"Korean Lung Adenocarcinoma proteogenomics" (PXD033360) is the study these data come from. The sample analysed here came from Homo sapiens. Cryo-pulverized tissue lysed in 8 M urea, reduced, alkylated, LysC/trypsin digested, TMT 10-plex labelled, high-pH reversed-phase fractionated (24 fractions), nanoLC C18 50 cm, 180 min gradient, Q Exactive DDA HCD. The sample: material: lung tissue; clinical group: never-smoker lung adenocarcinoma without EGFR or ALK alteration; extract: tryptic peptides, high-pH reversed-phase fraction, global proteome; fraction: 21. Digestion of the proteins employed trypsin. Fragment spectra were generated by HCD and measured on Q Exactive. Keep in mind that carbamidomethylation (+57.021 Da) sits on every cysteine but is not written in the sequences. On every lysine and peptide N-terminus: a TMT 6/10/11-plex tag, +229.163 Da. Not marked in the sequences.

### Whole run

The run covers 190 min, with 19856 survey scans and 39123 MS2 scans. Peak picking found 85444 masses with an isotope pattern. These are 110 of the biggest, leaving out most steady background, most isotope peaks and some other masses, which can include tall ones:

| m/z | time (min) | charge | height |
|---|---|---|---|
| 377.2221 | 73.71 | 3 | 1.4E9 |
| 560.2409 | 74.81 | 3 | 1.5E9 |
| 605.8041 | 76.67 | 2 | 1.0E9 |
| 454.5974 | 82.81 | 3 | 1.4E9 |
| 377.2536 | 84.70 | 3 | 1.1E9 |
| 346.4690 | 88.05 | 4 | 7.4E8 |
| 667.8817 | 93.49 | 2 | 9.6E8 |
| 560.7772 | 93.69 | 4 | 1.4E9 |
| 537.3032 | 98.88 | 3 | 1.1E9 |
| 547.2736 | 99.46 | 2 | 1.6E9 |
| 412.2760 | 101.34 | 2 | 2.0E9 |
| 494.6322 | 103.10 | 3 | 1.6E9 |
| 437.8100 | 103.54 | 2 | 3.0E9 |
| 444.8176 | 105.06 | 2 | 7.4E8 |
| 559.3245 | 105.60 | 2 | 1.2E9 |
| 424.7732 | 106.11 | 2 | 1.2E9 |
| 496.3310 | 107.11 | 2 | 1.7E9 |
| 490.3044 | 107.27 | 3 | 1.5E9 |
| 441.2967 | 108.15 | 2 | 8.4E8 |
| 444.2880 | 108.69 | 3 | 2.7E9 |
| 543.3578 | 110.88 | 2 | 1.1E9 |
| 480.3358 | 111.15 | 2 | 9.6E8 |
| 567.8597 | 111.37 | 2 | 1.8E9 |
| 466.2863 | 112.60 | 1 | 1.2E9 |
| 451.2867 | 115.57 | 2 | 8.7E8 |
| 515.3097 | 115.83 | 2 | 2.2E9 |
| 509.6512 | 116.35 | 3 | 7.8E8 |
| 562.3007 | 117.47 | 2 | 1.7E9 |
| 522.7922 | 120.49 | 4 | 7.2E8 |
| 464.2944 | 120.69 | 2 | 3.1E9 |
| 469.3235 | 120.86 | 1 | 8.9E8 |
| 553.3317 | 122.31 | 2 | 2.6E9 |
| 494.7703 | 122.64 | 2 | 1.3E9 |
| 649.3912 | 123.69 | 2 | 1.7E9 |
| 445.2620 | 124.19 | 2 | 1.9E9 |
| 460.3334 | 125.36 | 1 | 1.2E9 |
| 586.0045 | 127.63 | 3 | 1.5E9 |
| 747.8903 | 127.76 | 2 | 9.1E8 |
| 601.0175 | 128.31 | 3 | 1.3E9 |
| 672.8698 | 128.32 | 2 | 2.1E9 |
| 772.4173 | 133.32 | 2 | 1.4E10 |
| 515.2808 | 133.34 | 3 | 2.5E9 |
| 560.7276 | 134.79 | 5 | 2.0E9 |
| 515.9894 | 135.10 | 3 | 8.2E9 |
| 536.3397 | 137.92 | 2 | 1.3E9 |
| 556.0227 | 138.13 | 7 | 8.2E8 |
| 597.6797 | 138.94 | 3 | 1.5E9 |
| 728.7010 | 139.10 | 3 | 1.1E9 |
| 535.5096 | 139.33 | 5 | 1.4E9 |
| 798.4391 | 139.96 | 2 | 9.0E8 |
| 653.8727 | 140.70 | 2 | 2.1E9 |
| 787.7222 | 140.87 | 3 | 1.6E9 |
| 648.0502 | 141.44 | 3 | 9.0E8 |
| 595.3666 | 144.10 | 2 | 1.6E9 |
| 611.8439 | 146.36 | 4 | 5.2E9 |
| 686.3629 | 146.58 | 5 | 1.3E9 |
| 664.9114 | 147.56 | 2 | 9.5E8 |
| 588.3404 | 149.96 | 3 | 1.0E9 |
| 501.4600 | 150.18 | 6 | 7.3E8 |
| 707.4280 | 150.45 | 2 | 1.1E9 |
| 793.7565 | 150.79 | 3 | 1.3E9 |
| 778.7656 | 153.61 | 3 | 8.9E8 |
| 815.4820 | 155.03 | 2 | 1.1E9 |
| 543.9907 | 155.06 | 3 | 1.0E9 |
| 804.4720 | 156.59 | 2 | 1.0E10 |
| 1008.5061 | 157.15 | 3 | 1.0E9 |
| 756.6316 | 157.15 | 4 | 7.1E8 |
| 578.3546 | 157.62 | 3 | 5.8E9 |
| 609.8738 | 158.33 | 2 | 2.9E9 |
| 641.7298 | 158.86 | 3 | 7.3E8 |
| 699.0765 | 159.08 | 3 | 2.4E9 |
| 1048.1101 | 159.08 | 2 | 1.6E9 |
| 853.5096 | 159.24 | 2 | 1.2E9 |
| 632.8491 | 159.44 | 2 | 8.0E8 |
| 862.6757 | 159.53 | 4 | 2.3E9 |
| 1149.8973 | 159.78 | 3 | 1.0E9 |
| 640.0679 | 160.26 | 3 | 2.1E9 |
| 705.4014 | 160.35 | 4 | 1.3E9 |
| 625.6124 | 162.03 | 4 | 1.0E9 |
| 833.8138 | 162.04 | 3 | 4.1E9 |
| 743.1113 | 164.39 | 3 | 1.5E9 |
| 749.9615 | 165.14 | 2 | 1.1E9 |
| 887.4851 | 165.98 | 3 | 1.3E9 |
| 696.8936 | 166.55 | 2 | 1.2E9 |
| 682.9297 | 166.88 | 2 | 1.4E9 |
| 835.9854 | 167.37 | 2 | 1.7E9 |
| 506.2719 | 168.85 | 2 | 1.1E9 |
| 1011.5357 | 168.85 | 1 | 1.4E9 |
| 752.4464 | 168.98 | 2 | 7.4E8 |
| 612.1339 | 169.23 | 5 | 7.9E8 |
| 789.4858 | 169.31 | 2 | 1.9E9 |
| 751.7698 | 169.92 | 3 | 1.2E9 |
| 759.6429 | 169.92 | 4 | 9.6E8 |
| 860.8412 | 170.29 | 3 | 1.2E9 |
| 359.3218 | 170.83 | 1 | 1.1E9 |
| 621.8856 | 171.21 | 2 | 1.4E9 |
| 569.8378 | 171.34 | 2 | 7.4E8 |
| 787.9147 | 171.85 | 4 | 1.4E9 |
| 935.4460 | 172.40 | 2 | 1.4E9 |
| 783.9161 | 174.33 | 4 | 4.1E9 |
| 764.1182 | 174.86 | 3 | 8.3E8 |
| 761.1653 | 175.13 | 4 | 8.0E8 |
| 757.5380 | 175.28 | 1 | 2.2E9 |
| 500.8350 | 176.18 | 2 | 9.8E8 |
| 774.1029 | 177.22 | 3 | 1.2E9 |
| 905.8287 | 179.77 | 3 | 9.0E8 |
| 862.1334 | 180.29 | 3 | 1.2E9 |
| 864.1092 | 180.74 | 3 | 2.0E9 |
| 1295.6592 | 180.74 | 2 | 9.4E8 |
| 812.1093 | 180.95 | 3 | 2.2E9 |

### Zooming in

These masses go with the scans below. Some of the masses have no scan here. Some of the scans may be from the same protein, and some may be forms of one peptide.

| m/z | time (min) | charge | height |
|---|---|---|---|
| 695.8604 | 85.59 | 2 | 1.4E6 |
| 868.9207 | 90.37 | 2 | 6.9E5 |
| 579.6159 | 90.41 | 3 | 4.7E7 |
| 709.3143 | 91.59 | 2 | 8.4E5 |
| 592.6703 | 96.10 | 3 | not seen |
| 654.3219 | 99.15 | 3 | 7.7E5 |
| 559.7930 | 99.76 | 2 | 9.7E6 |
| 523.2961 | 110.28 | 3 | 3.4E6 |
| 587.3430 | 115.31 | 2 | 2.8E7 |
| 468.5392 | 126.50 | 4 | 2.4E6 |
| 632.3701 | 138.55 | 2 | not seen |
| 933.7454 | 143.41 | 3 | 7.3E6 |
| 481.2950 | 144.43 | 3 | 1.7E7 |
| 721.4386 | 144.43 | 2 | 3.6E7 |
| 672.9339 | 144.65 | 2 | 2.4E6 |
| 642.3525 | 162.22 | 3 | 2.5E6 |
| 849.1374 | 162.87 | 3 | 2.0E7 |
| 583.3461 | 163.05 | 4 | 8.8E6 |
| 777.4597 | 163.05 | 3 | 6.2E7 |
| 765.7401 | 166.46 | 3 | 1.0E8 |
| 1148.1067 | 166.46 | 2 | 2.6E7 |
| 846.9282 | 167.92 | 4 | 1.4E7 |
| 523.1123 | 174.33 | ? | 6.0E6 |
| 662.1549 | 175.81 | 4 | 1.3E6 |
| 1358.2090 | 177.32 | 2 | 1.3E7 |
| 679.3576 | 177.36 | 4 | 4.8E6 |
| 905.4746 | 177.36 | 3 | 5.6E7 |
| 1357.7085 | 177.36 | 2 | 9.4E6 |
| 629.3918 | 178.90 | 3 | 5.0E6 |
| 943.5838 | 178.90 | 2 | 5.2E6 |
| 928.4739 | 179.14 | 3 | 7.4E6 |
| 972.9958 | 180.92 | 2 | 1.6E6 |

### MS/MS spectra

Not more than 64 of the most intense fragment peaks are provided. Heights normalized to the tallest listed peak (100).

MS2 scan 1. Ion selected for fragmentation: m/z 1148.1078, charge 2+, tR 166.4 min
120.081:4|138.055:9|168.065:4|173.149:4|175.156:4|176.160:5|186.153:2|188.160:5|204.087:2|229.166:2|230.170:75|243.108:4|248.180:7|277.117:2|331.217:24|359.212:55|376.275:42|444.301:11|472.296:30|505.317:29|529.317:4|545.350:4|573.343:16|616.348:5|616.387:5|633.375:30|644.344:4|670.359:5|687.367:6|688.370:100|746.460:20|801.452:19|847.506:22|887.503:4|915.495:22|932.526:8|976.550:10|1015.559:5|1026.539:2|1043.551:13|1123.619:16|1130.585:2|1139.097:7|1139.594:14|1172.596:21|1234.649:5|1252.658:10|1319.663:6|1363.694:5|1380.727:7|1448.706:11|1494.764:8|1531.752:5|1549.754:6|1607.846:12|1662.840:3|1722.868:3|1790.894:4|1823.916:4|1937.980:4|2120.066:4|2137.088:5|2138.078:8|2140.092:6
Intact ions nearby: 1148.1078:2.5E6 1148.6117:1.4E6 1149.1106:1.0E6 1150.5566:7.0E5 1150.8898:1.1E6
Best match: ELTDLNQEFETLQEK
Confidence in the match: 99%
Protein: Laminin subunit alpha-3 (LAMA3, Q16787)
Annotation:
- 376.28: y(1)+
- 505.32: y(2)+
- 633.38: y(3)+
- 746.46: y(4)+
- 847.51: y(5)+
- 976.55: y(6)+
- 1123.62: y(7)+
- 1252.66: y(8)+
- 1380.73: y(9)+
- 1494.76: y(10)+
- 1607.85: y(11)+
- 1722.87: y(12)+
- 1823.92: y(13)+
- 359.21: b(1)+
- 472.30: b(2)+
- 573.34: b(3)+
- 688.37: b(4)+
- 801.45: b(5)+
- 915.50: b(6)+
- 1043.55: b(7)+
- 1172.60: b(8)+
- 1319.66: b(9)+
- 1448.71: b(10)+
- 1549.75: b(11)+
- 1662.84: b(12)+
- 1790.89: b(13)+
- 616.35: y(3)-NH3+
- 1234.65: y(8)-H2O+
- 1363.69: y(9)-NH3+
- 670.36: b(4)-H2O+
- 1531.75: b(11)-H2O+
- 331.22: a(1)+
- 444.30: a(2)+
- 545.35: a(3)+
- 887.50: a(6)+
- 1015.56: a(7)+
- 1139.10: p-H2O++
- 1139.59: p-NH3++
- 243.11: int. NQ
- 277.12: int. EF
- 120.08: imm F
- 230.17: cleaved tag

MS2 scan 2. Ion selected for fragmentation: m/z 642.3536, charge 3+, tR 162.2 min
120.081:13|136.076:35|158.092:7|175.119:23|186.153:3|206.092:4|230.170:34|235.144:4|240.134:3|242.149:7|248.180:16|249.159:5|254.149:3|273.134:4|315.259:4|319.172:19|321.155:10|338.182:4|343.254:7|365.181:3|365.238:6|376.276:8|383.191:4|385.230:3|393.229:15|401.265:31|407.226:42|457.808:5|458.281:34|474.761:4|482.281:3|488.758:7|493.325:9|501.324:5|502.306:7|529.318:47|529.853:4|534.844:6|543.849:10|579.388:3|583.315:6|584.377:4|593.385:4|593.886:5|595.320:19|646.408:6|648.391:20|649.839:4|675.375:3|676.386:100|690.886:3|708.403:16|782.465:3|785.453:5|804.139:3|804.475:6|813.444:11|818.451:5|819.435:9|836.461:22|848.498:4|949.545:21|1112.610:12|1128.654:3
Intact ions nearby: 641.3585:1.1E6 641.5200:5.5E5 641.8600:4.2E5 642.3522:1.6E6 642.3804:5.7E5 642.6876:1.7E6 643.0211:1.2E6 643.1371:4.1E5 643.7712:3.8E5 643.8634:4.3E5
Best match: IDAFHYIQLGTVYR
Confidence in the match: 99%
Protein: 5'-nucleotidase domain-containing protein 3 (NT5DC3, Q86UY8)
Annotation:
- 175.12: y(1)+
- 338.18: y(2)+
- 595.32: y(5)+
- 708.40: y(6)+
- 836.46: y(7)+
- 949.55: y(8)+
- 1112.61: y(9)+
- 343.25: b(1)+
- 458.28: b(2)+
- 529.32: b(3)+
- 676.39: b(4)+
- 813.44: b(5)+
- 407.23: b(5)++
- 488.76: b(6)++
- 158.09: y(1)-NH3+
- 321.16: y(2)-NH3+
- 818.45: y(7)-H2O+
- 819.44: y(7)-NH3+
- 315.26: a(1)+
- 501.32: a(3)+
- 648.39: a(4)+
- 785.45: a(5)+
- 242.15: int. IQ
- 120.08: imm F
- 136.08: imm Y
- 230.17: cleaved tag

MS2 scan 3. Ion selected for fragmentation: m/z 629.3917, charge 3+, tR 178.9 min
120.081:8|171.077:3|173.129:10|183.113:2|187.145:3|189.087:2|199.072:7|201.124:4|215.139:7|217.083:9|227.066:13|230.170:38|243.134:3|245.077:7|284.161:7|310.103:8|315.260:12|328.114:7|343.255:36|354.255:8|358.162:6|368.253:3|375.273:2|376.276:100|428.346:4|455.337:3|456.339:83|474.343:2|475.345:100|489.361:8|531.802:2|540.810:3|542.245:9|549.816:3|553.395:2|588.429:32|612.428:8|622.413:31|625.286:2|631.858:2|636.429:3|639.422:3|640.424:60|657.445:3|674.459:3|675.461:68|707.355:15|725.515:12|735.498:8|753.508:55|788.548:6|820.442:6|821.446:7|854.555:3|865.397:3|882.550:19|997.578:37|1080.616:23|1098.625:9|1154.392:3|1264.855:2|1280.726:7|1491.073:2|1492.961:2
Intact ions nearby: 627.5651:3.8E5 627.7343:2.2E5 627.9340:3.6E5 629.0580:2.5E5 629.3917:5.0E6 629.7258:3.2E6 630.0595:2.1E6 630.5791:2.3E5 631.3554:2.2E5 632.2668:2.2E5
Best match: ILPSLEDTLSLVK
Confidence in the match: 99%
Protein: tRNA-dihydrouridine(20) synthase [NAD(P)+]-like (DUS2, Q9NX74)
Annotation:
- 376.28: y(1)+
- 475.35: y(2)+
- 588.43: y(3)+
- 675.46: y(4)+
- 788.55: y(5)+
- 343.26: b(1)+
- 456.34: b(2)+
- 553.40: b(3)+
- 640.42: b(4)+
- 753.51: b(5)+
- 882.55: b(6)+
- 997.58: b(7)+
- 1098.63: b(8)+
- 657.45: y(4)-H2O+
- 622.41: b(4)-H2O+
- 735.50: b(5)-H2O+
- 1080.62: b(8)-H2O+
- 1280.73: b(10)-H2O+
- 315.26: a(1)+
- 428.35: a(2)+
- 612.43: a(4)+
- 725.52: a(5)+
- 854.56: a(6)+
- 173.13: int. SL-CO
- 183.11: int. SL-H2O
- 187.15: int. TL-CO
- 189.09: int. DT-CO
- 199.07: int. DT-H2O
- 201.12: int. SL
- 215.14: int. TL
- 217.08: int. DT
- 227.07: int. ED-H2O
- 243.13: int. LE
- 245.08: int. ED
- 358.16: int. LED
- 542.25: int. PSLED
- 230.17: cleaved tag

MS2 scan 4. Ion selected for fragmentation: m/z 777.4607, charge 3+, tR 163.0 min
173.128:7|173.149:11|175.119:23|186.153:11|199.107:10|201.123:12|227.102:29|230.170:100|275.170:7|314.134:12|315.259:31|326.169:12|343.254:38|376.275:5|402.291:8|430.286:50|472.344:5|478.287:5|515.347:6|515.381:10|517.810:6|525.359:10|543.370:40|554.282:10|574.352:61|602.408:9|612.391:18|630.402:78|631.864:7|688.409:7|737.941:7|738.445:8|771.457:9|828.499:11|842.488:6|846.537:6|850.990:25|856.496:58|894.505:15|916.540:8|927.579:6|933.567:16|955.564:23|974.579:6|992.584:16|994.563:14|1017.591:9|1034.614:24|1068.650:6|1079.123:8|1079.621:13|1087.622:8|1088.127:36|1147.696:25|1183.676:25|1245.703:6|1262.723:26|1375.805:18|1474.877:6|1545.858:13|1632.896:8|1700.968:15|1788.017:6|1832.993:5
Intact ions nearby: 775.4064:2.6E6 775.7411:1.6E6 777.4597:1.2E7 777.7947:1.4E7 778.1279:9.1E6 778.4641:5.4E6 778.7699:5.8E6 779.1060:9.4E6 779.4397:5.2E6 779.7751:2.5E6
Best match: LSLSPEVLDLTSNSLKR
Confidence in the match: 99%
Protein: Laminin subunit alpha-3 (LAMA3, Q16787)
Annotation:
- 175.12: y(1)+
- 846.54: y(5)+
- 933.57: y(6)+
- 1034.61: y(7)+
- 517.81: y(7)++
- 1147.70: y(8)+
- 574.35: y(8)++
- 1262.72: y(9)+
- 631.86: y(9)++
- 1375.81: y(10)+
- 688.41: y(10)++
- 1474.88: y(11)+
- 737.94: y(11)++
- 1700.97: y(13)+
- 850.99: y(13)++
- 1788.02: y(14)+
- 894.51: y(14)++
- 994.56: y(16)++
- 343.25: b(1)+
- 430.29: b(2)+
- 543.37: b(3)+
- 630.40: b(4)+
- 856.50: b(6)+
- 955.56: b(7)+
- 1068.65: b(8)+
- 1183.68: b(9)+
- 515.35: y(2)-NH3+
- 916.54: y(6)-NH3+
- 1017.59: y(7)-NH3+
- 1245.70: y(9)-NH3+
- 525.36: b(3)-H2O+
- 612.39: b(4)-H2O+
- 315.26: a(1)+
- 402.29: a(2)+
- 602.41: a(4)+
- 828.50: a(6)+
- 771.46: p-H2O+++
- 173.13: int. SL-CO
- 199.11: int. PE-CO
- 201.12: int. SL
- 227.10: int. PE
- 314.13: int. SPE
- 326.17: int. PEV
- 554.28: int. PEVLD
- 230.17: cleaved tag
- 738.45: y(11)++ iso1

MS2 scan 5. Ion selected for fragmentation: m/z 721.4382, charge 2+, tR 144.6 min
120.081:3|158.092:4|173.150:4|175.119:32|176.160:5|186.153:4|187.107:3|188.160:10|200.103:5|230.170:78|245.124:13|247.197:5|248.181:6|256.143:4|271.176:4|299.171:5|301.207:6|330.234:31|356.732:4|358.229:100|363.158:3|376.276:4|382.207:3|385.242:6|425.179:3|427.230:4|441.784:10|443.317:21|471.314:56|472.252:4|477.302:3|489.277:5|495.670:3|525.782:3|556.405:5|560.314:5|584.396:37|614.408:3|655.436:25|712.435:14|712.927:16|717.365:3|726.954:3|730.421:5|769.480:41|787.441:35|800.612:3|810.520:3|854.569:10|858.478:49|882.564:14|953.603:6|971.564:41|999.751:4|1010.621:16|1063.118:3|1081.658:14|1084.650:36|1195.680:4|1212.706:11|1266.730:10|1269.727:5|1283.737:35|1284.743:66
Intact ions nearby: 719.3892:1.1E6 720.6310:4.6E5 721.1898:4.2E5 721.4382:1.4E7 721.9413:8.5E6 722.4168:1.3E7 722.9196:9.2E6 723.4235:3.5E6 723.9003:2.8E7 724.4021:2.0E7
Best match: QLLAGGIAGAVSR
Confidence in the match: 99%
Protein: Mitochondrial adenyl nucleotide antiporter SLC25A24 (SLC25A24, Q6NUK1)
Annotation:
- 175.12: y(1)+
- 489.28: y(5)+
- 560.31: y(6)+
- 730.42: y(8)+
- 787.44: y(9)+
- 858.48: y(10)+
- 971.56: y(11)+
- 1084.65: y(12)+
- 358.23: b(1)+
- 471.31: b(2)+
- 584.40: b(3)+
- 655.44: b(4)+
- 769.48: b(6)+
- 882.56: b(7)+
- 953.60: b(8)+
- 1010.62: b(9)+
- 1081.66: b(10)+
- 158.09: y(1)-NH3+
- 245.12: y(2)-NH3+
- 472.25: y(5)-NH3+
- 330.23: a(1)+
- 443.32: a(2)+
- 556.41: a(3)+
- 854.57: a(7)+
- 712.44: p-H2O++
- 712.93: p-NH3++
- 187.11: int. VS
- 200.10: int. AGA
- 299.17: int. LAGG
- 230.17: cleaved tag

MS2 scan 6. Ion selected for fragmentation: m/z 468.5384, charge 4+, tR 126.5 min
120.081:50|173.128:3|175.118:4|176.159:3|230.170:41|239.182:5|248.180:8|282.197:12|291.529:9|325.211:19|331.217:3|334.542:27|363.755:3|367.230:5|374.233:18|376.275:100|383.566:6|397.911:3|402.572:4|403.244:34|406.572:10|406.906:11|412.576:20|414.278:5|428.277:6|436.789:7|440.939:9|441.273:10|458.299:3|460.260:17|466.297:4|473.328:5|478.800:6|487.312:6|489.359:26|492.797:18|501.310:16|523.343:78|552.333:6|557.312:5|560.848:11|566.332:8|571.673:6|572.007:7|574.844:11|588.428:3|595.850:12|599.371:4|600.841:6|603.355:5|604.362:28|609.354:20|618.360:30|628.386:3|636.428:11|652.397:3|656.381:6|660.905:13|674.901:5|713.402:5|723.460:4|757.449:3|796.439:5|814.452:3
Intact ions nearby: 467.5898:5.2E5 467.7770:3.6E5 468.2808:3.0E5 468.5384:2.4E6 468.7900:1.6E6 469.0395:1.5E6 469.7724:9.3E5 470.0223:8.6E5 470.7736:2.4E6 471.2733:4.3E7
Best match: RKEEFSLFK
Confidence in the match: 98%
Protein: Metal transporter CNNM3 (CNNM3, Q8NE01)
Annotation:
- 376.28: y(1)+
- 523.34: y(2)+
- 636.43: y(3)+
- 723.46: y(4)+
- 436.79: b(3)++
- 291.53: b(3)+++
- 501.31: b(4)++
- 334.54: b(4)+++
- 574.84: b(5)++
- 383.57: b(5)+++
- 618.36: b(6)++
- 412.58: b(6)+++
- 674.90: b(7)++
- 363.76: b(2)-NH3++
- 428.28: b(3)-NH3++
- 492.80: b(4)-NH3++
- 566.33: b(5)-NH3++
- 609.35: b(6)-H2O++
- 120.08: imm F
- 230.17: cleaved tag

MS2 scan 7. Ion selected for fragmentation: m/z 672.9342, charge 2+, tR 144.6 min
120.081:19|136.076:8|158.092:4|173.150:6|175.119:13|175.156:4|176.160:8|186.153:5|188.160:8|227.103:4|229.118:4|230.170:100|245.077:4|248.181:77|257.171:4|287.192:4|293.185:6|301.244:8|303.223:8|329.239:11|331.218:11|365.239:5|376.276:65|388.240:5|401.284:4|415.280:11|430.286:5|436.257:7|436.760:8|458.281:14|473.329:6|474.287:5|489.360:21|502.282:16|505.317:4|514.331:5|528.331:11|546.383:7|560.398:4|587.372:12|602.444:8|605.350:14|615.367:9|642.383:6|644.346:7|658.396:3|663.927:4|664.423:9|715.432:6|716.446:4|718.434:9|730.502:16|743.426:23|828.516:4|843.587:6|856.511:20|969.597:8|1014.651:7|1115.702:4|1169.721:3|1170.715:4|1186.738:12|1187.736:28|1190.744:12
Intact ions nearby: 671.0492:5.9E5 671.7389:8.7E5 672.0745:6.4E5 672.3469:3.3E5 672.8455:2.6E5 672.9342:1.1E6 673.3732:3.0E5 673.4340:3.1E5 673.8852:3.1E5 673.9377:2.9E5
Best match: TGNLGALIK
Confidence in the match: 99%
Protein: Dymeclin (DYM, Q7RTS9)
Annotation:
- 376.28: y(1)+
- 489.36: y(2)+
- 602.44: y(3)+
- 730.50: y(5)+
- 843.59: y(6)+
- 1014.65: y(8)+
- 331.22: b(1)+
- 388.24: b(2)+
- 502.28: b(3)+
- 615.37: b(4)+
- 743.43: b(6)+
- 856.51: b(7)+
- 969.60: b(8)+
- 303.22: a(1)+
- 474.29: a(3)+
- 587.37: a(4)+
- 715.43: a(6)+
- 828.52: a(7)+
- 663.93: p-H2O++
- 664.42: p-NH3++
- 230.17: cleaved tag

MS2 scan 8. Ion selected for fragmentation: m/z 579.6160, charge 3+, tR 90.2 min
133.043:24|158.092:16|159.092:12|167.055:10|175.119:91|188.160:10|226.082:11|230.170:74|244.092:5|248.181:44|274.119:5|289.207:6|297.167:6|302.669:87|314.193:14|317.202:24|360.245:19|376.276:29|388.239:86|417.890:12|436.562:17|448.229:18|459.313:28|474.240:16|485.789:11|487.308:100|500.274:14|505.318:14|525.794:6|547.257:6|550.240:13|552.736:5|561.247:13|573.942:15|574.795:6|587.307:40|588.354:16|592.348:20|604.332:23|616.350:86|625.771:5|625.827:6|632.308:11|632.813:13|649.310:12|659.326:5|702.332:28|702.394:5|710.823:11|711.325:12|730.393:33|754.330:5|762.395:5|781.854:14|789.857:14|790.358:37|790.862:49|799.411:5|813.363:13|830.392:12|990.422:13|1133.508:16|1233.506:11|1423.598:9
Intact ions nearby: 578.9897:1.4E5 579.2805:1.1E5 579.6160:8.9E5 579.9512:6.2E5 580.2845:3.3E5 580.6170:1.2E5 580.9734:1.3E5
Best match: SAVENCQDSWRR
Confidence in the match: 99%
Protein: 6-phosphogluconate dehydrogenase, decarboxylating (PGD, P52209)
Annotation:
- 175.12: y(1)+
- 604.33: y(4)+
- 302.67: y(4)++
- 561.25: y(8)++
- 625.77: y(9)++
- 710.82: y(11)++
- 317.20: b(1)+
- 388.24: b(2)+
- 487.31: b(3)+
- 616.35: b(4)+
- 730.39: b(5)+
- 1133.51: b(8)+
- 158.09: y(1)-NH3+
- 314.19: y(2)-NH3+
- 500.27: y(3)-NH3+
- 587.31: y(4)-NH3+
- 702.33: y(5)-NH3+
- 830.39: y(6)-NH3+
- 990.42: y(7)-NH3+
- 552.74: y(8)-NH3++
- 1233.51: y(9)-NH3+
- 289.21: a(1)+
- 360.25: a(2)+
- 459.31: a(3)+
- 588.35: a(4)+
- 702.39: a(5)+
- 573.94: p-NH3+++
- 226.08: int. EN-H2O
- 244.09: int. EN
- 274.12: int. SW
- 133.04: imm C(cam)
- 159.09: imm W
- 230.17: cleaved tag
- 711.33: y(11)++ iso1

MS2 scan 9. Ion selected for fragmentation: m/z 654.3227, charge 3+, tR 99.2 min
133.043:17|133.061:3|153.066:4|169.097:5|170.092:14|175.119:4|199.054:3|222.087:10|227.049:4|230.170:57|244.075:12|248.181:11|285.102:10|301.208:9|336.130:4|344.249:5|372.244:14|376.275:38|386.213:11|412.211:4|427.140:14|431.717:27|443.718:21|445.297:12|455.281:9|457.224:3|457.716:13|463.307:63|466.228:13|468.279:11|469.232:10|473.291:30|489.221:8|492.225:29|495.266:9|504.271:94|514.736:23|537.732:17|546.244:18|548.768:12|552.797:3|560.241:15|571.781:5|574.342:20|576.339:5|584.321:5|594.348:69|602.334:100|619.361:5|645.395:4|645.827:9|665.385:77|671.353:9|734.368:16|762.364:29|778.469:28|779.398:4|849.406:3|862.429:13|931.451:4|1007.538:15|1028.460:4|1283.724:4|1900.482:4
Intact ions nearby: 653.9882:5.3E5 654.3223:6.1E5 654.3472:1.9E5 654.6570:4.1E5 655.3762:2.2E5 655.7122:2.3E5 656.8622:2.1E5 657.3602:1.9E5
Best match: AATECM(ox)CNLAMSK
Confidence in the match: 90%
Protein: Protein unc-45 homolog A (UNC45A, Q9H3U1)
Annotation:
- 376.28: y(1)+
- 463.31: y(2)+
- 594.35: y(3)+
- 665.39: y(4)+
- 778.47: y(5)+
- 301.21: b(1)+
- 372.24: b(2)+
- 473.29: b(3)+
- 602.33: b(4)+
- 762.36: b(5)+
- 576.34: y(3)-H2O+
- 455.28: b(3)-H2O+
- 584.32: b(4)-H2O+
- 344.25: a(2)+
- 445.30: a(3)+
- 574.34: a(4)+
- 734.37: a(5)+
- 133.04: imm C(cam)
- 230.17: cleaved tag

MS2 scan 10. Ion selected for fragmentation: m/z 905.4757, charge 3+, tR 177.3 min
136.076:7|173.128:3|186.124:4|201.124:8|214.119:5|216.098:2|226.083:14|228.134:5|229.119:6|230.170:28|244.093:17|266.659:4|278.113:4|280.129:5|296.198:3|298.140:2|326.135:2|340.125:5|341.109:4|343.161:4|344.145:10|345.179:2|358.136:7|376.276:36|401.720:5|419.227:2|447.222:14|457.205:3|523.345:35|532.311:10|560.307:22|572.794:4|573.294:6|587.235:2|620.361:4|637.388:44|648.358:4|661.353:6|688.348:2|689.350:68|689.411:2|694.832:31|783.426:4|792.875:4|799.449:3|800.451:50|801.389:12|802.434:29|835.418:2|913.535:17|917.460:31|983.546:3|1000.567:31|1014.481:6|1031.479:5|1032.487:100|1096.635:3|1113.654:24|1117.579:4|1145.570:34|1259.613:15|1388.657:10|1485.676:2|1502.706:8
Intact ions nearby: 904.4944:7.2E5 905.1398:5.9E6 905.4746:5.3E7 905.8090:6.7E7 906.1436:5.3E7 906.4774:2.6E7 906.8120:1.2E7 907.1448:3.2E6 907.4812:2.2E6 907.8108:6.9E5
Best match: GCIELDDLNENVLSLYNFK
Confidence in the match: 99%
Protein: Laminin subunit alpha-3 (LAMA3, Q16787)
Annotation:
- 376.28: y(1)+
- 523.35: y(2)+
- 637.39: y(3)+
- 800.45: y(4)+
- 913.54: y(5)+
- 1000.57: y(6)+
- 1113.65: y(7)+
- 447.22: b(2)+
- 560.31: b(3)+
- 689.35: b(4)+
- 802.43: b(5)+
- 917.46: b(6)+
- 1032.49: b(7)+
- 1145.57: b(8)+
- 1259.61: b(9)+
- 1388.66: b(10)+
- 1502.71: b(11)+
- 620.36: y(3)-NH3+
- 783.43: y(4)-NH3+
- 983.55: y(6)-NH3+
- 1096.64: y(7)-NH3+
- 1014.48: b(7)-H2O+
- 1485.68: b(11)-NH3+
- 419.23: a(2)+
- 532.31: a(3)+
- 661.35: a(4)+
- 1117.58: a(8)+
- 173.13: int. LS-CO
- 186.12: int. NV-CO
- 201.12: int. LS
- 214.12: int. NV
- 216.10: int. NE-CO
- 226.08: int. NE-H2O
- 228.13: int. LN
- 229.12: int. LD
- 244.09: int. NE
- 278.11: int. YN
- 340.13: int. NEN-H2O
- 343.16: int. DLN
- 344.15: int. LDD
- 358.14: int. NEN
- 457.21: int. NENV
- 136.08: imm Y
- 230.17: cleaved tag

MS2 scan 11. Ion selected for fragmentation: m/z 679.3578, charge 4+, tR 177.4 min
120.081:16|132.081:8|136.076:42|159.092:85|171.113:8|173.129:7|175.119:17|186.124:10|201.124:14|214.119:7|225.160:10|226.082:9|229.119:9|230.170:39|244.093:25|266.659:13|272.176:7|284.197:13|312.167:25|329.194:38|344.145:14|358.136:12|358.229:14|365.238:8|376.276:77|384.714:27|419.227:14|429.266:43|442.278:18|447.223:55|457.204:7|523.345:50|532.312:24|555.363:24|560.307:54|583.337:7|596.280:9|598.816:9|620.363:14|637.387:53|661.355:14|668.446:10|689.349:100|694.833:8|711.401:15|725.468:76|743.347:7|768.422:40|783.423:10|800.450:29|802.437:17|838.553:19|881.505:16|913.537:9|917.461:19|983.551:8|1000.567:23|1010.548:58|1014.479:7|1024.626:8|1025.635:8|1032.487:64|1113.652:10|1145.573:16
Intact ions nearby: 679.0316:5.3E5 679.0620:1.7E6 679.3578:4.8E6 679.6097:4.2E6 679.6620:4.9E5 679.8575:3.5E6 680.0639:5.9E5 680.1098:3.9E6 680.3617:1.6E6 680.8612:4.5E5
The same neutral mass as scan 10, at another charge and at about the same time. Recurring here: that scan's b(8)+, y(1)+, y(2)+, y(3)+, y(4)+, y(5)+, y(6)+ and y(7)+.
Best match: GCIELDDLNENVLSLYNFK
Confidence in the match: 99%
Protein: Laminin subunit alpha-3 (LAMA3, Q16787)
Annotation:
- 376.28: y(1)+
- 523.35: y(2)+
- 637.39: y(3)+
- 800.45: y(4)+
- 913.54: y(5)+
- 1000.57: y(6)+
- 1113.65: y(7)+
- 447.22: b(2)+
- 560.31: b(3)+
- 689.35: b(4)+
- 802.44: b(5)+
- 917.46: b(6)+
- 1032.49: b(7)+
- 1145.57: b(8)+
- 620.36: y(3)-NH3+
- 783.42: y(4)-NH3+
- 1014.48: b(7)-H2O+
- 419.23: a(2)+
- 532.31: a(3)+
- 661.36: a(4)+
- 173.13: int. LS-CO
- 186.12: int. NV-CO
- 201.12: int. LS
- 214.12: int. NV
- 226.08: int. NE-H2O
- 229.12: int. LD
- 244.09: int. NE
- 344.15: int. LDD
- 358.14: int. NEN
- 457.20: int. NENV
- 120.08: imm F
- 136.08: imm Y
- 230.17: cleaved tag

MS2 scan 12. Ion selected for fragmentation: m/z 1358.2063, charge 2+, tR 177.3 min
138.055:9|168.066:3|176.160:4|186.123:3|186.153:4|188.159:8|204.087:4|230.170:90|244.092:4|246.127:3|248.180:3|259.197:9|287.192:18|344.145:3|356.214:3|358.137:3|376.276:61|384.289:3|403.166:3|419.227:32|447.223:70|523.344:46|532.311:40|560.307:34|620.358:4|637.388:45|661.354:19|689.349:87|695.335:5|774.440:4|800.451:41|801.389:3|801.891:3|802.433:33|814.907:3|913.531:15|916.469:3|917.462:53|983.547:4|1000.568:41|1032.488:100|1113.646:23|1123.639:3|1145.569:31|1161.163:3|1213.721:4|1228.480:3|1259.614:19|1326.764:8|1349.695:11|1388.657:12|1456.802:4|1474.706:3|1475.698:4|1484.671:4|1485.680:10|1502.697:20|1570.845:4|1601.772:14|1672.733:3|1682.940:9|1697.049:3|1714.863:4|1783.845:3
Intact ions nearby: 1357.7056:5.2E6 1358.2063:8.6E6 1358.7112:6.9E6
Best match: GCIELDDLNENVLSLYNFK selected as M+1
Confidence in the match: 99%
Protein: Laminin subunit alpha-3 (LAMA3, Q16787)
Annotation:
- 376.28: y(1)+
- 523.34: y(2)+
- 637.39: y(3)+
- 800.45: y(4)+
- 913.53: y(5)+
- 1000.57: y(6)+
- 1113.65: y(7)+
- 1326.76: y(9)+
- 1682.94: y(12)+
- 287.19: b(1)+
- 447.22: b(2)+
- 560.31: b(3)+
- 689.35: b(4)+
- 802.43: b(5)+
- 917.46: b(6)+
- 1032.49: b(7)+
- 1145.57: b(8)+
- 1259.61: b(9)+
- 1388.66: b(10)+
- 1502.70: b(11)+
- 1601.77: b(12)+
- 1714.86: b(13)+
- 620.36: y(3)-NH3+
- 983.55: y(6)-NH3+
- 1485.68: b(11)-NH3+
- 259.20: a(1)+
- 419.23: a(2)+
- 532.31: a(3)+
- 661.35: a(4)+
- 774.44: a(5)+
- 1474.71: a(11)+
- 244.09: int. NE
- 344.15: int. LDD
- 358.14: int. NEN
- 403.17: int. CIE
- 230.17: cleaved tag
- 1475.70: a(11)+ iso1

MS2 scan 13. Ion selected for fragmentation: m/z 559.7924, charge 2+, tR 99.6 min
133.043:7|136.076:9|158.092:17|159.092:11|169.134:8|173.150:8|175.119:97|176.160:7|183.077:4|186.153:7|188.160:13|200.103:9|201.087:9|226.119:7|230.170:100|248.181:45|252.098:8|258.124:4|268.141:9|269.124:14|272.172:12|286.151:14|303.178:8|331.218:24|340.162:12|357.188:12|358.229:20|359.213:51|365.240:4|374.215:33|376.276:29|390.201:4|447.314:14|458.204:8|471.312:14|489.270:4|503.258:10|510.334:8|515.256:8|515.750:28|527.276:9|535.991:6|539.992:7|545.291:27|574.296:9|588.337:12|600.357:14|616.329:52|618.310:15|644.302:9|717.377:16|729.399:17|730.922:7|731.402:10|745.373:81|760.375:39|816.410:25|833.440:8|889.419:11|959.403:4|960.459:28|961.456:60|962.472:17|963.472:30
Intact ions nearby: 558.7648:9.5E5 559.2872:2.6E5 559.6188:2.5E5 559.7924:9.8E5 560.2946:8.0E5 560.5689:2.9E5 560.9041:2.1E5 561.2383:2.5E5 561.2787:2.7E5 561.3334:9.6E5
Best match: EWAEAQR
Confidence in the match: 99%
Protein: Laminin subunit alpha-3 (LAMA3, Q16787)
Annotation:
- 175.12: y(1)+
- 303.18: y(2)+
- 374.22: y(3)+
- 503.26: y(4)+
- 574.30: y(5)+
- 760.38: y(6)+
- 359.21: b(1)+
- 545.29: b(2)+
- 616.33: b(3)+
- 745.37: b(4)+
- 816.41: b(5)+
- 158.09: y(1)-NH3+
- 286.15: y(2)-NH3+
- 357.19: y(3)-NH3+
- 331.22: a(1)+
- 588.34: a(3)+
- 717.38: a(4)+
- 183.08: int. AE-H2O
- 200.10: int. AQ
- 201.09: int. AE
- 258.12: int. WA
- 458.20: int. WAEA
- 159.09: imm W
- 230.17: cleaved tag

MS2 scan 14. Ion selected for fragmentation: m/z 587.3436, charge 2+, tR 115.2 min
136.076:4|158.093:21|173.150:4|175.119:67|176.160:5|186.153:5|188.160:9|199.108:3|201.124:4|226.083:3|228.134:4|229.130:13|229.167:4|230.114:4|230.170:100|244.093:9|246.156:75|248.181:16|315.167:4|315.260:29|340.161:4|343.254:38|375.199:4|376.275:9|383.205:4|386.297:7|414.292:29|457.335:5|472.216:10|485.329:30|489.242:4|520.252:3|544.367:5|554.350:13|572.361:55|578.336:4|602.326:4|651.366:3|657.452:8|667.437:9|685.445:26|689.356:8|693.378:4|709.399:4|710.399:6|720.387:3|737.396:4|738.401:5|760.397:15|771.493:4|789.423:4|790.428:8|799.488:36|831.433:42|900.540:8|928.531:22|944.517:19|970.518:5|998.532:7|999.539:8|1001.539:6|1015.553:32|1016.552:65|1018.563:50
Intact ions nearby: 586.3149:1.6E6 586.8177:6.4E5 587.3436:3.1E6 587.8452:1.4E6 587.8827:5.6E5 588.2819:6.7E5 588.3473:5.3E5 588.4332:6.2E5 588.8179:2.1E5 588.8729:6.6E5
Best match: LAASLNEAR
Confidence in the match: 99%
Protein: Laminin subunit alpha-3 (LAMA3, Q16787)
Annotation:
- 175.12: y(1)+
- 246.16: y(2)+
- 375.20: y(3)+
- 489.24: y(4)+
- 602.33: y(5)+
- 689.36: y(6)+
- 760.40: y(7)+
- 831.43: y(8)+
- 343.25: b(1)+
- 414.29: b(2)+
- 485.33: b(3)+
- 572.36: b(4)+
- 685.45: b(5)+
- 799.49: b(6)+
- 928.53: b(7)+
- 158.09: y(1)-NH3+
- 229.13: y(2)-NH3+
- 472.22: y(4)-NH3+
- 554.35: b(4)-H2O+
- 667.44: b(5)-H2O+
- 315.26: a(1)+
- 386.30: a(2)+
- 457.34: a(3)+
- 544.37: a(4)+
- 657.45: a(5)+
- 771.49: a(6)+
- 900.54: a(7)+
- 578.34: p-H2O++
- 201.12: int. SL
- 226.08: int. NE-H2O
- 228.13: int. LN
- 230.11: int. AAS
- 244.09: int. NE
- 315.17: int. SLN
- 230.17: cleaved tag

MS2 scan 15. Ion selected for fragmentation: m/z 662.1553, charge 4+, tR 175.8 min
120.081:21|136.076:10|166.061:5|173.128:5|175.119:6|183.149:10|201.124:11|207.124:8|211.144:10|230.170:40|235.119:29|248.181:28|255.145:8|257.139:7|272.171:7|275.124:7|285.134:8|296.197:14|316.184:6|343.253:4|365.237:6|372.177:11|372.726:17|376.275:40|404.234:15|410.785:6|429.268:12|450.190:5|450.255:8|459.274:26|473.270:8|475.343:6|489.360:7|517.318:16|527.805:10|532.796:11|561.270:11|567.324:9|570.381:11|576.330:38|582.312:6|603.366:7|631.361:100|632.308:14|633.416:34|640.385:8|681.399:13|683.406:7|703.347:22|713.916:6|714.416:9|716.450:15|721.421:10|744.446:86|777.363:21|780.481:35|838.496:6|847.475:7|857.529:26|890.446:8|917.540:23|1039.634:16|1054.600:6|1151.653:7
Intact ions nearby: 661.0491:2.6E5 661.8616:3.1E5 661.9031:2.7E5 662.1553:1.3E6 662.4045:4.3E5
Best match: SSINILLSLLPLPHHFGTVK selected as M+1
Confidence in the match: 99%
Protein: Ral GTPase-activating protein subunit beta (RALGAPB, Q86X10)
Annotation:
- 376.28: y(1)+
- 475.34: y(2)+
- 633.42: y(4)+
- 780.48: y(5)+
- 917.54: y(6)+
- 459.27: y(6)++
- 1054.60: y(7)+
- 527.81: y(7)++
- 1151.65: y(8)+
- 576.33: y(8)++
- 681.40: y(10)++
- 404.23: b(2)+
- 517.32: b(3)+
- 631.36: b(4)+
- 744.45: b(5)+
- 857.53: b(6)+
- 567.32: y(8)-H2O++
- 1039.63: b(8)-H2O+
- 603.37: a(4)+
- 716.45: a(5)+
- 173.13: int. SI-CO
- 183.15: int. LP-CO
- 201.12: int. SI
- 207.12: int. PH-CO
- 211.14: int. LP
- 235.12: int. PH
- 257.14: int. HF-CO
- 275.12: int. HH
- 285.13: int. HF
- 372.18: int. PHH
- 582.31: int. PLPHH
- 120.08: imm F
- 230.17: cleaved tag

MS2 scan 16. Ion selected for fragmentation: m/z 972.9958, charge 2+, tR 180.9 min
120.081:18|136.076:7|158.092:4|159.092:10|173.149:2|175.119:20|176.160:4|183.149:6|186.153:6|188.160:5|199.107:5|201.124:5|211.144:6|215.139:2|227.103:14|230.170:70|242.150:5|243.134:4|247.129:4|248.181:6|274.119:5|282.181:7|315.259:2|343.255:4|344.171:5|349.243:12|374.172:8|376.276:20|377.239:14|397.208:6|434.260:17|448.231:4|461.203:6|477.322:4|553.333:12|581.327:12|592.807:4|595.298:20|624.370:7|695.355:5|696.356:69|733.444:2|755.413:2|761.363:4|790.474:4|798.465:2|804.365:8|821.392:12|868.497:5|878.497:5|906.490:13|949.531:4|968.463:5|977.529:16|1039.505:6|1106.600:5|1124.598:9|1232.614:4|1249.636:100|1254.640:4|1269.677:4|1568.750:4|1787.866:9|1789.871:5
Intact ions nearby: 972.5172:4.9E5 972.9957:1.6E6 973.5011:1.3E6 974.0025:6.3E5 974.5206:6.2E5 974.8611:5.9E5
Best match: FGFDPLAFPEFSWR
Confidence in the match: 99%
Protein: Laminin subunit alpha-3 (LAMA3, Q16787)
Annotation:
- 175.12: y(1)+
- 448.23: y(3)+
- 595.30: y(4)+
- 821.39: y(6)+
- 968.46: y(7)+
- 1039.51: y(8)+
- 1249.64: y(10)+
- 1568.75: y(13)+
- 377.24: b(1)+
- 434.26: b(2)+
- 581.33: b(3)+
- 696.36: b(4)+
- 906.49: b(6)+
- 977.53: b(7)+
- 1124.60: b(8)+
- 158.09: y(1)-NH3+
- 344.17: y(2)-NH3+
- 804.37: y(6)-NH3+
- 1232.61: y(10)-NH3+
- 349.24: a(1)+
- 553.33: a(3)+
- 878.50: a(6)+
- 949.53: a(7)+
- 183.15: int. PL-CO
- 199.11: int. PE-CO
- 211.14: int. PL
- 227.10: int. PE
- 274.12: int. SW
- 282.18: int. PLA
- 374.17: int. FPE
- 397.21: int. DPLA
- 461.20: int. PEFS
- 120.08: imm F
- 159.09: imm W
- 230.17: cleaved tag

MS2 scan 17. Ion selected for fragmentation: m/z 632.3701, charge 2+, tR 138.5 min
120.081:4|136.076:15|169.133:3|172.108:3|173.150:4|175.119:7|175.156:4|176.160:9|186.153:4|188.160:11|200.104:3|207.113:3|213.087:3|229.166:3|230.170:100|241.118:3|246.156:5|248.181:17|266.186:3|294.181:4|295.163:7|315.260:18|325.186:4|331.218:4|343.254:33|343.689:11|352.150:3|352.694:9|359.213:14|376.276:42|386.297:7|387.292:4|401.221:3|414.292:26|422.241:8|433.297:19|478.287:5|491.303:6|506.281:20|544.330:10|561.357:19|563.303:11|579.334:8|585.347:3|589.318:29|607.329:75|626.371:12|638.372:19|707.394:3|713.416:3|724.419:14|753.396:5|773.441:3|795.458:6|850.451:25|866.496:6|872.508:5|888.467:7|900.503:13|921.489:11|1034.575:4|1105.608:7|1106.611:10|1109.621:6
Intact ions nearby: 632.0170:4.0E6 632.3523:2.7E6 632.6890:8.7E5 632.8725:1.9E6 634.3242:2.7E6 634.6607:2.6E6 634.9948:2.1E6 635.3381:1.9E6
Best match: LAPDFDK
Confidence in the match: 99%
Protein: Dynamin-like GTPase OPA1, mitochondrial (OPA1, O60313)
Annotation:
- 376.28: y(1)+
- 491.30: y(2)+
- 638.37: y(3)+
- 753.40: y(4)+
- 850.45: y(5)+
- 921.49: y(6)+
- 343.25: b(1)+
- 414.29: b(2)+
- 626.37: b(4)+
- 773.44: b(5)+
- 888.47: b(6)+
- 315.26: a(1)+
- 386.30: a(2)+
- 120.08: imm F
- 230.17: cleaved tag

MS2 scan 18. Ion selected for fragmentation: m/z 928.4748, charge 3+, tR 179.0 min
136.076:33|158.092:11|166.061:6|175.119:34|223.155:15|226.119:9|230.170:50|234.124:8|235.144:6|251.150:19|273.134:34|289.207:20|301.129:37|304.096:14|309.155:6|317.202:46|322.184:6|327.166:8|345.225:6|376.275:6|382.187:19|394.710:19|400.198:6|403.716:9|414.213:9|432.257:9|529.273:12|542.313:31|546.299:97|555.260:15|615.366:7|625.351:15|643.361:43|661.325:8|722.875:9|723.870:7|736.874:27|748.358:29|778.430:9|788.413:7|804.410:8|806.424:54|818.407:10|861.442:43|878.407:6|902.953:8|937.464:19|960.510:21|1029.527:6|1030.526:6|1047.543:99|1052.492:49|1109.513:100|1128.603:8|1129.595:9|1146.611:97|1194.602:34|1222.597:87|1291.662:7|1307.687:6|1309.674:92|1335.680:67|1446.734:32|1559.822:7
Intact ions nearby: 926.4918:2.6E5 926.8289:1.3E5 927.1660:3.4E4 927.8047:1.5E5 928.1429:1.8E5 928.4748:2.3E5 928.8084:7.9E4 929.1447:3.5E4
Best match: SPQTYMDGLLHYVSVISDNSGLR selected as M+2
Confidence in the match: 99%
Protein: Laminin subunit alpha-3 (LAMA3, Q16787)
Annotation:
- 175.12: y(1)+
- 345.23: y(3)+
- 432.26: y(4)+
- 546.30: y(5)+
- 661.33: y(6)+
- 748.36: y(7)+
- 861.44: y(8)+
- 960.51: y(9)+
- 1047.54: y(10)+
- 1146.61: y(11)+
- 1309.67: y(12)+
- 1446.73: y(13)+
- 723.87: y(13)++
- 1559.82: y(14)+
- 317.20: b(1)+
- 542.31: b(3)+
- 643.36: b(4)+
- 806.42: b(5)+
- 937.46: b(6)+
- 1052.49: b(7)+
- 1109.51: b(8)+
- 1222.60: b(9)+
- 1335.68: b(10)+
- 736.87: b(11)++
- 818.41: b(12)++
- 158.09: y(1)-NH3+
- 529.27: y(5)-NH3+
- 1029.53: y(10)-H2O+
- 1030.53: y(10)-NH3+
- 1128.60: y(11)-H2O+
- 1291.66: y(12)-H2O+
- 625.35: b(4)-H2O+
- 788.41: b(5)-H2O+
- 289.21: a(1)+
- 615.37: a(4)+
- 778.43: a(5)+
- 1194.60: a(9)+
- 1307.69: a(10)+
- 223.16: int. LH-CO
- 226.12: int. PQ
- 251.15: int. LH
- 273.13: int. HY-CO
- 301.13: int. HY
- 304.10: int. MDG
- 309.16: int. PQT-H2O
- 327.17: int. PQT
- 400.20: int. HYV
- 414.21: int. LHY
- 136.08: imm Y
- 230.17: cleaved tag

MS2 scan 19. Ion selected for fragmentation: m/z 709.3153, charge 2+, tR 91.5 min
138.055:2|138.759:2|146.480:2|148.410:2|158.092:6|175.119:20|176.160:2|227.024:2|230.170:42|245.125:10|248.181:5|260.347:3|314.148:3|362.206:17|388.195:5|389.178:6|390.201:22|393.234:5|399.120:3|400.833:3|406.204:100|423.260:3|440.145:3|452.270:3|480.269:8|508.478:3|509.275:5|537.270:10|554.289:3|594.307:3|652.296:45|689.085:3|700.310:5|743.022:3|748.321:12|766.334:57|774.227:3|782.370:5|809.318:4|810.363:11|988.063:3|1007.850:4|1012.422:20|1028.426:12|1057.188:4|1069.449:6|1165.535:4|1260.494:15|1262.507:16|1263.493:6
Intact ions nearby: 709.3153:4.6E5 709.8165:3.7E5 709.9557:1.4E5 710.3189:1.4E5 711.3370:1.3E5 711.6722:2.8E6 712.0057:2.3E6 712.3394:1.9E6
Best match: CFDGTSDGSSR
Confidence in the match: 99%
Protein: Cartilage intermediate layer protein 1 (CILP, O75339)
Annotation:
- 175.12: y(1)+
- 406.20: y(4)+
- 766.33: y(8)+
- 1028.43: y(10)+
- 390.20: b(1)+
- 537.27: b(2)+
- 652.30: b(3)+
- 810.36: b(5)+
- 1012.42: b(7)+
- 1069.45: b(8)+
- 158.09: y(1)-NH3+
- 245.13: y(2)-NH3+
- 388.20: y(4)-H2O+
- 389.18: y(4)-NH3+
- 748.32: y(8)-H2O+
- 362.21: a(1)+
- 509.28: a(2)+
- 782.37: a(5)+
- 700.31: p-H2O++
- 230.17: cleaved tag

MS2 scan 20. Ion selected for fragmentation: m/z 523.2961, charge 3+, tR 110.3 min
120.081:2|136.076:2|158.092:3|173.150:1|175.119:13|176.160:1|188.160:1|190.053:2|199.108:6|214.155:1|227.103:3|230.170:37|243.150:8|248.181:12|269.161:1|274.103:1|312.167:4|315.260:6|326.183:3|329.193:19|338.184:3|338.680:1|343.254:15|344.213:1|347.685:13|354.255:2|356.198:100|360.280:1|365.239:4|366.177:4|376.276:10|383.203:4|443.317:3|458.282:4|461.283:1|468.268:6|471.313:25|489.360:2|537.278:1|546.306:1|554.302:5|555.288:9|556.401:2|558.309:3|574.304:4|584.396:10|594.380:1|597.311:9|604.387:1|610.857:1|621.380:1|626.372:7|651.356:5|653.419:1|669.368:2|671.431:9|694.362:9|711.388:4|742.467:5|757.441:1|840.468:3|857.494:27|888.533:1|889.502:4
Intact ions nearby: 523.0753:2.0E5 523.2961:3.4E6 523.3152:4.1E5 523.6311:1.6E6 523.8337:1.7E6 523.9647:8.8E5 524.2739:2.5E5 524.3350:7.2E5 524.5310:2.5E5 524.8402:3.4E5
Best match: LQLSADPERPGR
Confidence in the match: 99%
Protein: Sharpin (SHARPIN, Q9H0F6)
Annotation:
- 175.12: y(1)+
- 329.19: y(3)+
- 243.15: y(4)++
- 711.39: y(6)+
- 356.20: y(6)++
- 343.25: b(1)+
- 471.31: b(2)+
- 584.40: b(3)+
- 671.43: b(4)+
- 742.47: b(5)+
- 857.49: b(6)+
- 158.09: y(1)-NH3+
- 312.17: y(3)-NH3+
- 468.27: y(4)-NH3+
- 597.31: y(5)-NH3+
- 694.36: y(6)-NH3+
- 347.69: y(6)-NH3++
- 653.42: b(4)-H2O+
- 840.47: b(6)-NH3+
- 315.26: a(1)+
- 443.32: a(2)+
- 556.40: a(3)+
- 199.11: int. PE-CO
- 227.10: int. PE
- 274.10: int. SAD
- 383.20: int. PER
- 537.28: int. PERPG
- 230.17: cleaved tag

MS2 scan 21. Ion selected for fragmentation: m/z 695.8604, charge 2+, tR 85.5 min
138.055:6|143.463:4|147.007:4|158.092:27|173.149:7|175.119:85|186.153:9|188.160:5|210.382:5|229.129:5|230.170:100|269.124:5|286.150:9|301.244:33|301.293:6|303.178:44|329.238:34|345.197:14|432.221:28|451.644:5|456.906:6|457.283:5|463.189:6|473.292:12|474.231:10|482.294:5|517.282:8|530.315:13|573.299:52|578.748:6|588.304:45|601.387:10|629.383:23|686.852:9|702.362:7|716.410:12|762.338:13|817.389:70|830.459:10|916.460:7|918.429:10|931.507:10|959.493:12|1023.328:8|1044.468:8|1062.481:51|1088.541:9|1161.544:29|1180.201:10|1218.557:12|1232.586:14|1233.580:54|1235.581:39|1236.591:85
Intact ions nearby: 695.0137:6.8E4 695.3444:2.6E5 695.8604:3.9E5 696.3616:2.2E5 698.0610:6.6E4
Best match: VGSGVSGGEEGAR
Confidence in the match: 99%
Protein: 6-phosphogluconate dehydrogenase, decarboxylating (PGD, P52209)
Annotation:
- 175.12: y(1)+
- 303.18: y(3)+
- 432.22: y(4)+
- 762.34: y(8)+
- 918.43: y(10)+
- 1062.48: y(12)+
- 329.24: b(1)+
- 473.29: b(3)+
- 530.32: b(4)+
- 629.38: b(5)+
- 716.41: b(6)+
- 830.46: b(8)+
- 959.49: b(9)+
- 1088.54: b(10)+
- 158.09: y(1)-NH3+
- 229.13: y(2)-NH3+
- 286.15: y(3)-NH3+
- 1044.47: y(12)-H2O+
- 301.24: a(1)+
- 601.39: a(5)+
- 931.51: a(9)+
- 686.85: p-H2O++
- 230.17: cleaved tag

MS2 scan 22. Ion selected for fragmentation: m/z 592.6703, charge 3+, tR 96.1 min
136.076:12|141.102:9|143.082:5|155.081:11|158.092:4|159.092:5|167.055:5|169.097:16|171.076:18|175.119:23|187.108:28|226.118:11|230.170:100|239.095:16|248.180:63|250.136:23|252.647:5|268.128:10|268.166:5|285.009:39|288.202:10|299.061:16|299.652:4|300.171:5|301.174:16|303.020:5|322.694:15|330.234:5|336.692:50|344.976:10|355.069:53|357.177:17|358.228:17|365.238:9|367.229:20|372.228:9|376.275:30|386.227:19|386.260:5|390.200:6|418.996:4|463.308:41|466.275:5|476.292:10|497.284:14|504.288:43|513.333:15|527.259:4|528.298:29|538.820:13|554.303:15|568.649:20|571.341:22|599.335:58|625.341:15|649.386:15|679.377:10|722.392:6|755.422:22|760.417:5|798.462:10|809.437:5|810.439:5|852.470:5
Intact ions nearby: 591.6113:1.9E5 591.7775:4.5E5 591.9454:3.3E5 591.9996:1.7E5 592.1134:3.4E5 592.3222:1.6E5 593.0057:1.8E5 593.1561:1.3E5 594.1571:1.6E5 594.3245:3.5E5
Best match: HHPAVVEQWSK
Confidence in the match: 99%
Protein: Ral GTPase-activating protein subunit beta (RALGAPB, Q86X10)
Annotation:
- 376.28: y(1)+
- 463.31: y(2)+
- 649.39: y(3)+
- 367.23: b(1)+
- 504.29: b(2)+
- 252.65: b(2)++
- 301.17: b(3)++
- 336.69: b(4)++
- 386.23: b(5)++
- 760.42: y(4)-NH3+
- 476.29: a(2)+
- 268.17: int. PAV
- 357.18: int. VEQ
- 159.09: imm W
- 230.17: cleaved tag

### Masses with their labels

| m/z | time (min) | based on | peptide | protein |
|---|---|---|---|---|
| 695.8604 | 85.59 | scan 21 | VGSGVSGGEEGAR | PGD |
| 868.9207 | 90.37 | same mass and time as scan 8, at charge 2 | SAVENCQDSWRR | PGD |
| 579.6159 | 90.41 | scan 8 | SAVENCQDSWRR | PGD |
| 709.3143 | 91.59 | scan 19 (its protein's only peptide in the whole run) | CFDGTSDGSSR | CILP (rests on one peptide) |
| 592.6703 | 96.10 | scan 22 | HHPAVVEQWSK | RALGAPB |
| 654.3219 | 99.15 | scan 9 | AATECM(ox)CNLAMSK | UNC45A |
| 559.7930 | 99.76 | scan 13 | EWAEAQR | LAMA3 |
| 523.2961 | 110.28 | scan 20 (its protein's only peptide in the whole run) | LQLSADPERPGR | SHARPIN (rests on one peptide) |
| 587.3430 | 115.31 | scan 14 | LAASLNEAR | LAMA3 |
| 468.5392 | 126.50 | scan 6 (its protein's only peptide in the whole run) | RKEEFSLFK | CNNM3 (rests on one peptide) |
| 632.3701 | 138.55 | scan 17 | LAPDFDK | OPA1 |
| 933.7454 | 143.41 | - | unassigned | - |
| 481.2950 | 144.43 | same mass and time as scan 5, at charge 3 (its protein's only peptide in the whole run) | QLLAGGIAGAVSR | SLC25A24 (rests on one peptide) |
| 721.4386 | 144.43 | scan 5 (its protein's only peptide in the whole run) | QLLAGGIAGAVSR | SLC25A24 (rests on one peptide) |
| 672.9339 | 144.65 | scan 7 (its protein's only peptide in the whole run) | TGNLGALIK | DYM (rests on one peptide) |
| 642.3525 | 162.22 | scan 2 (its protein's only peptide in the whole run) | IDAFHYIQLGTVYR | NT5DC3 (rests on one peptide) |
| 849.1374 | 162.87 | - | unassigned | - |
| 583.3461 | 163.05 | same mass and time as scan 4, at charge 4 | LSLSPEVLDLTSNSLKR | LAMA3 |
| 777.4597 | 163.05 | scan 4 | LSLSPEVLDLTSNSLKR | LAMA3 |
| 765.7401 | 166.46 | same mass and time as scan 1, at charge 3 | ELTDLNQEFETLQEK | LAMA3 |
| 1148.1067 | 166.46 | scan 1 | ELTDLNQEFETLQEK | LAMA3 |
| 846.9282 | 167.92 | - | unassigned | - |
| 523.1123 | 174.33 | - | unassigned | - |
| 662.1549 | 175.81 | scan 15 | SSINILLSLLPLPHHFGTVK selected as M+1 | RALGAPB |
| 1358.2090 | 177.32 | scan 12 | GCIELDDLNENVLSLYNFK selected as M+1 | LAMA3 |
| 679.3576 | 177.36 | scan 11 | GCIELDDLNENVLSLYNFK | LAMA3 |
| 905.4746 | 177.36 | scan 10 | GCIELDDLNENVLSLYNFK | LAMA3 |
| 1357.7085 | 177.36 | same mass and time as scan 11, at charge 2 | GCIELDDLNENVLSLYNFK | LAMA3 |
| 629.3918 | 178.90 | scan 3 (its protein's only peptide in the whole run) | ILPSLEDTLSLVK | DUS2 (rests on one peptide) |
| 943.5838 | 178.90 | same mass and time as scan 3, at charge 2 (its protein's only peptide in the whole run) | ILPSLEDTLSLVK | DUS2 (rests on one peptide) |
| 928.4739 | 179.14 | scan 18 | SPQTYMDGLLHYVSVISDNSGLR selected as M+2 | LAMA3 |
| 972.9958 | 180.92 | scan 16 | FGFDPLAFPEFSWR | LAMA3 |

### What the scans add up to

- Scans 1, 4, 10, 11, 12, 13, 14, 16 and 18: 7 peptides of Laminin subunit alpha-3 (LAMA3, Q16787). These scans cover residues 746-759, 1894-1908, 1969-1975, 2111-2119, 2560-2578, 2839-2861 and 2904-2920 of its 3333 residues.
- Scans 8 and 21: 2 peptides of 6-phosphogluconate dehydrogenase, decarboxylating (PGD, P52209). These scans cover residues 124-136 and 397-408 of its 483 residues.
- Scans 15 and 22: 2 peptides of Ral GTPase-activating protein subunit beta (RALGAPB, Q86X10). These scans cover residues 229-239 and 613-632 of its 1494 residues.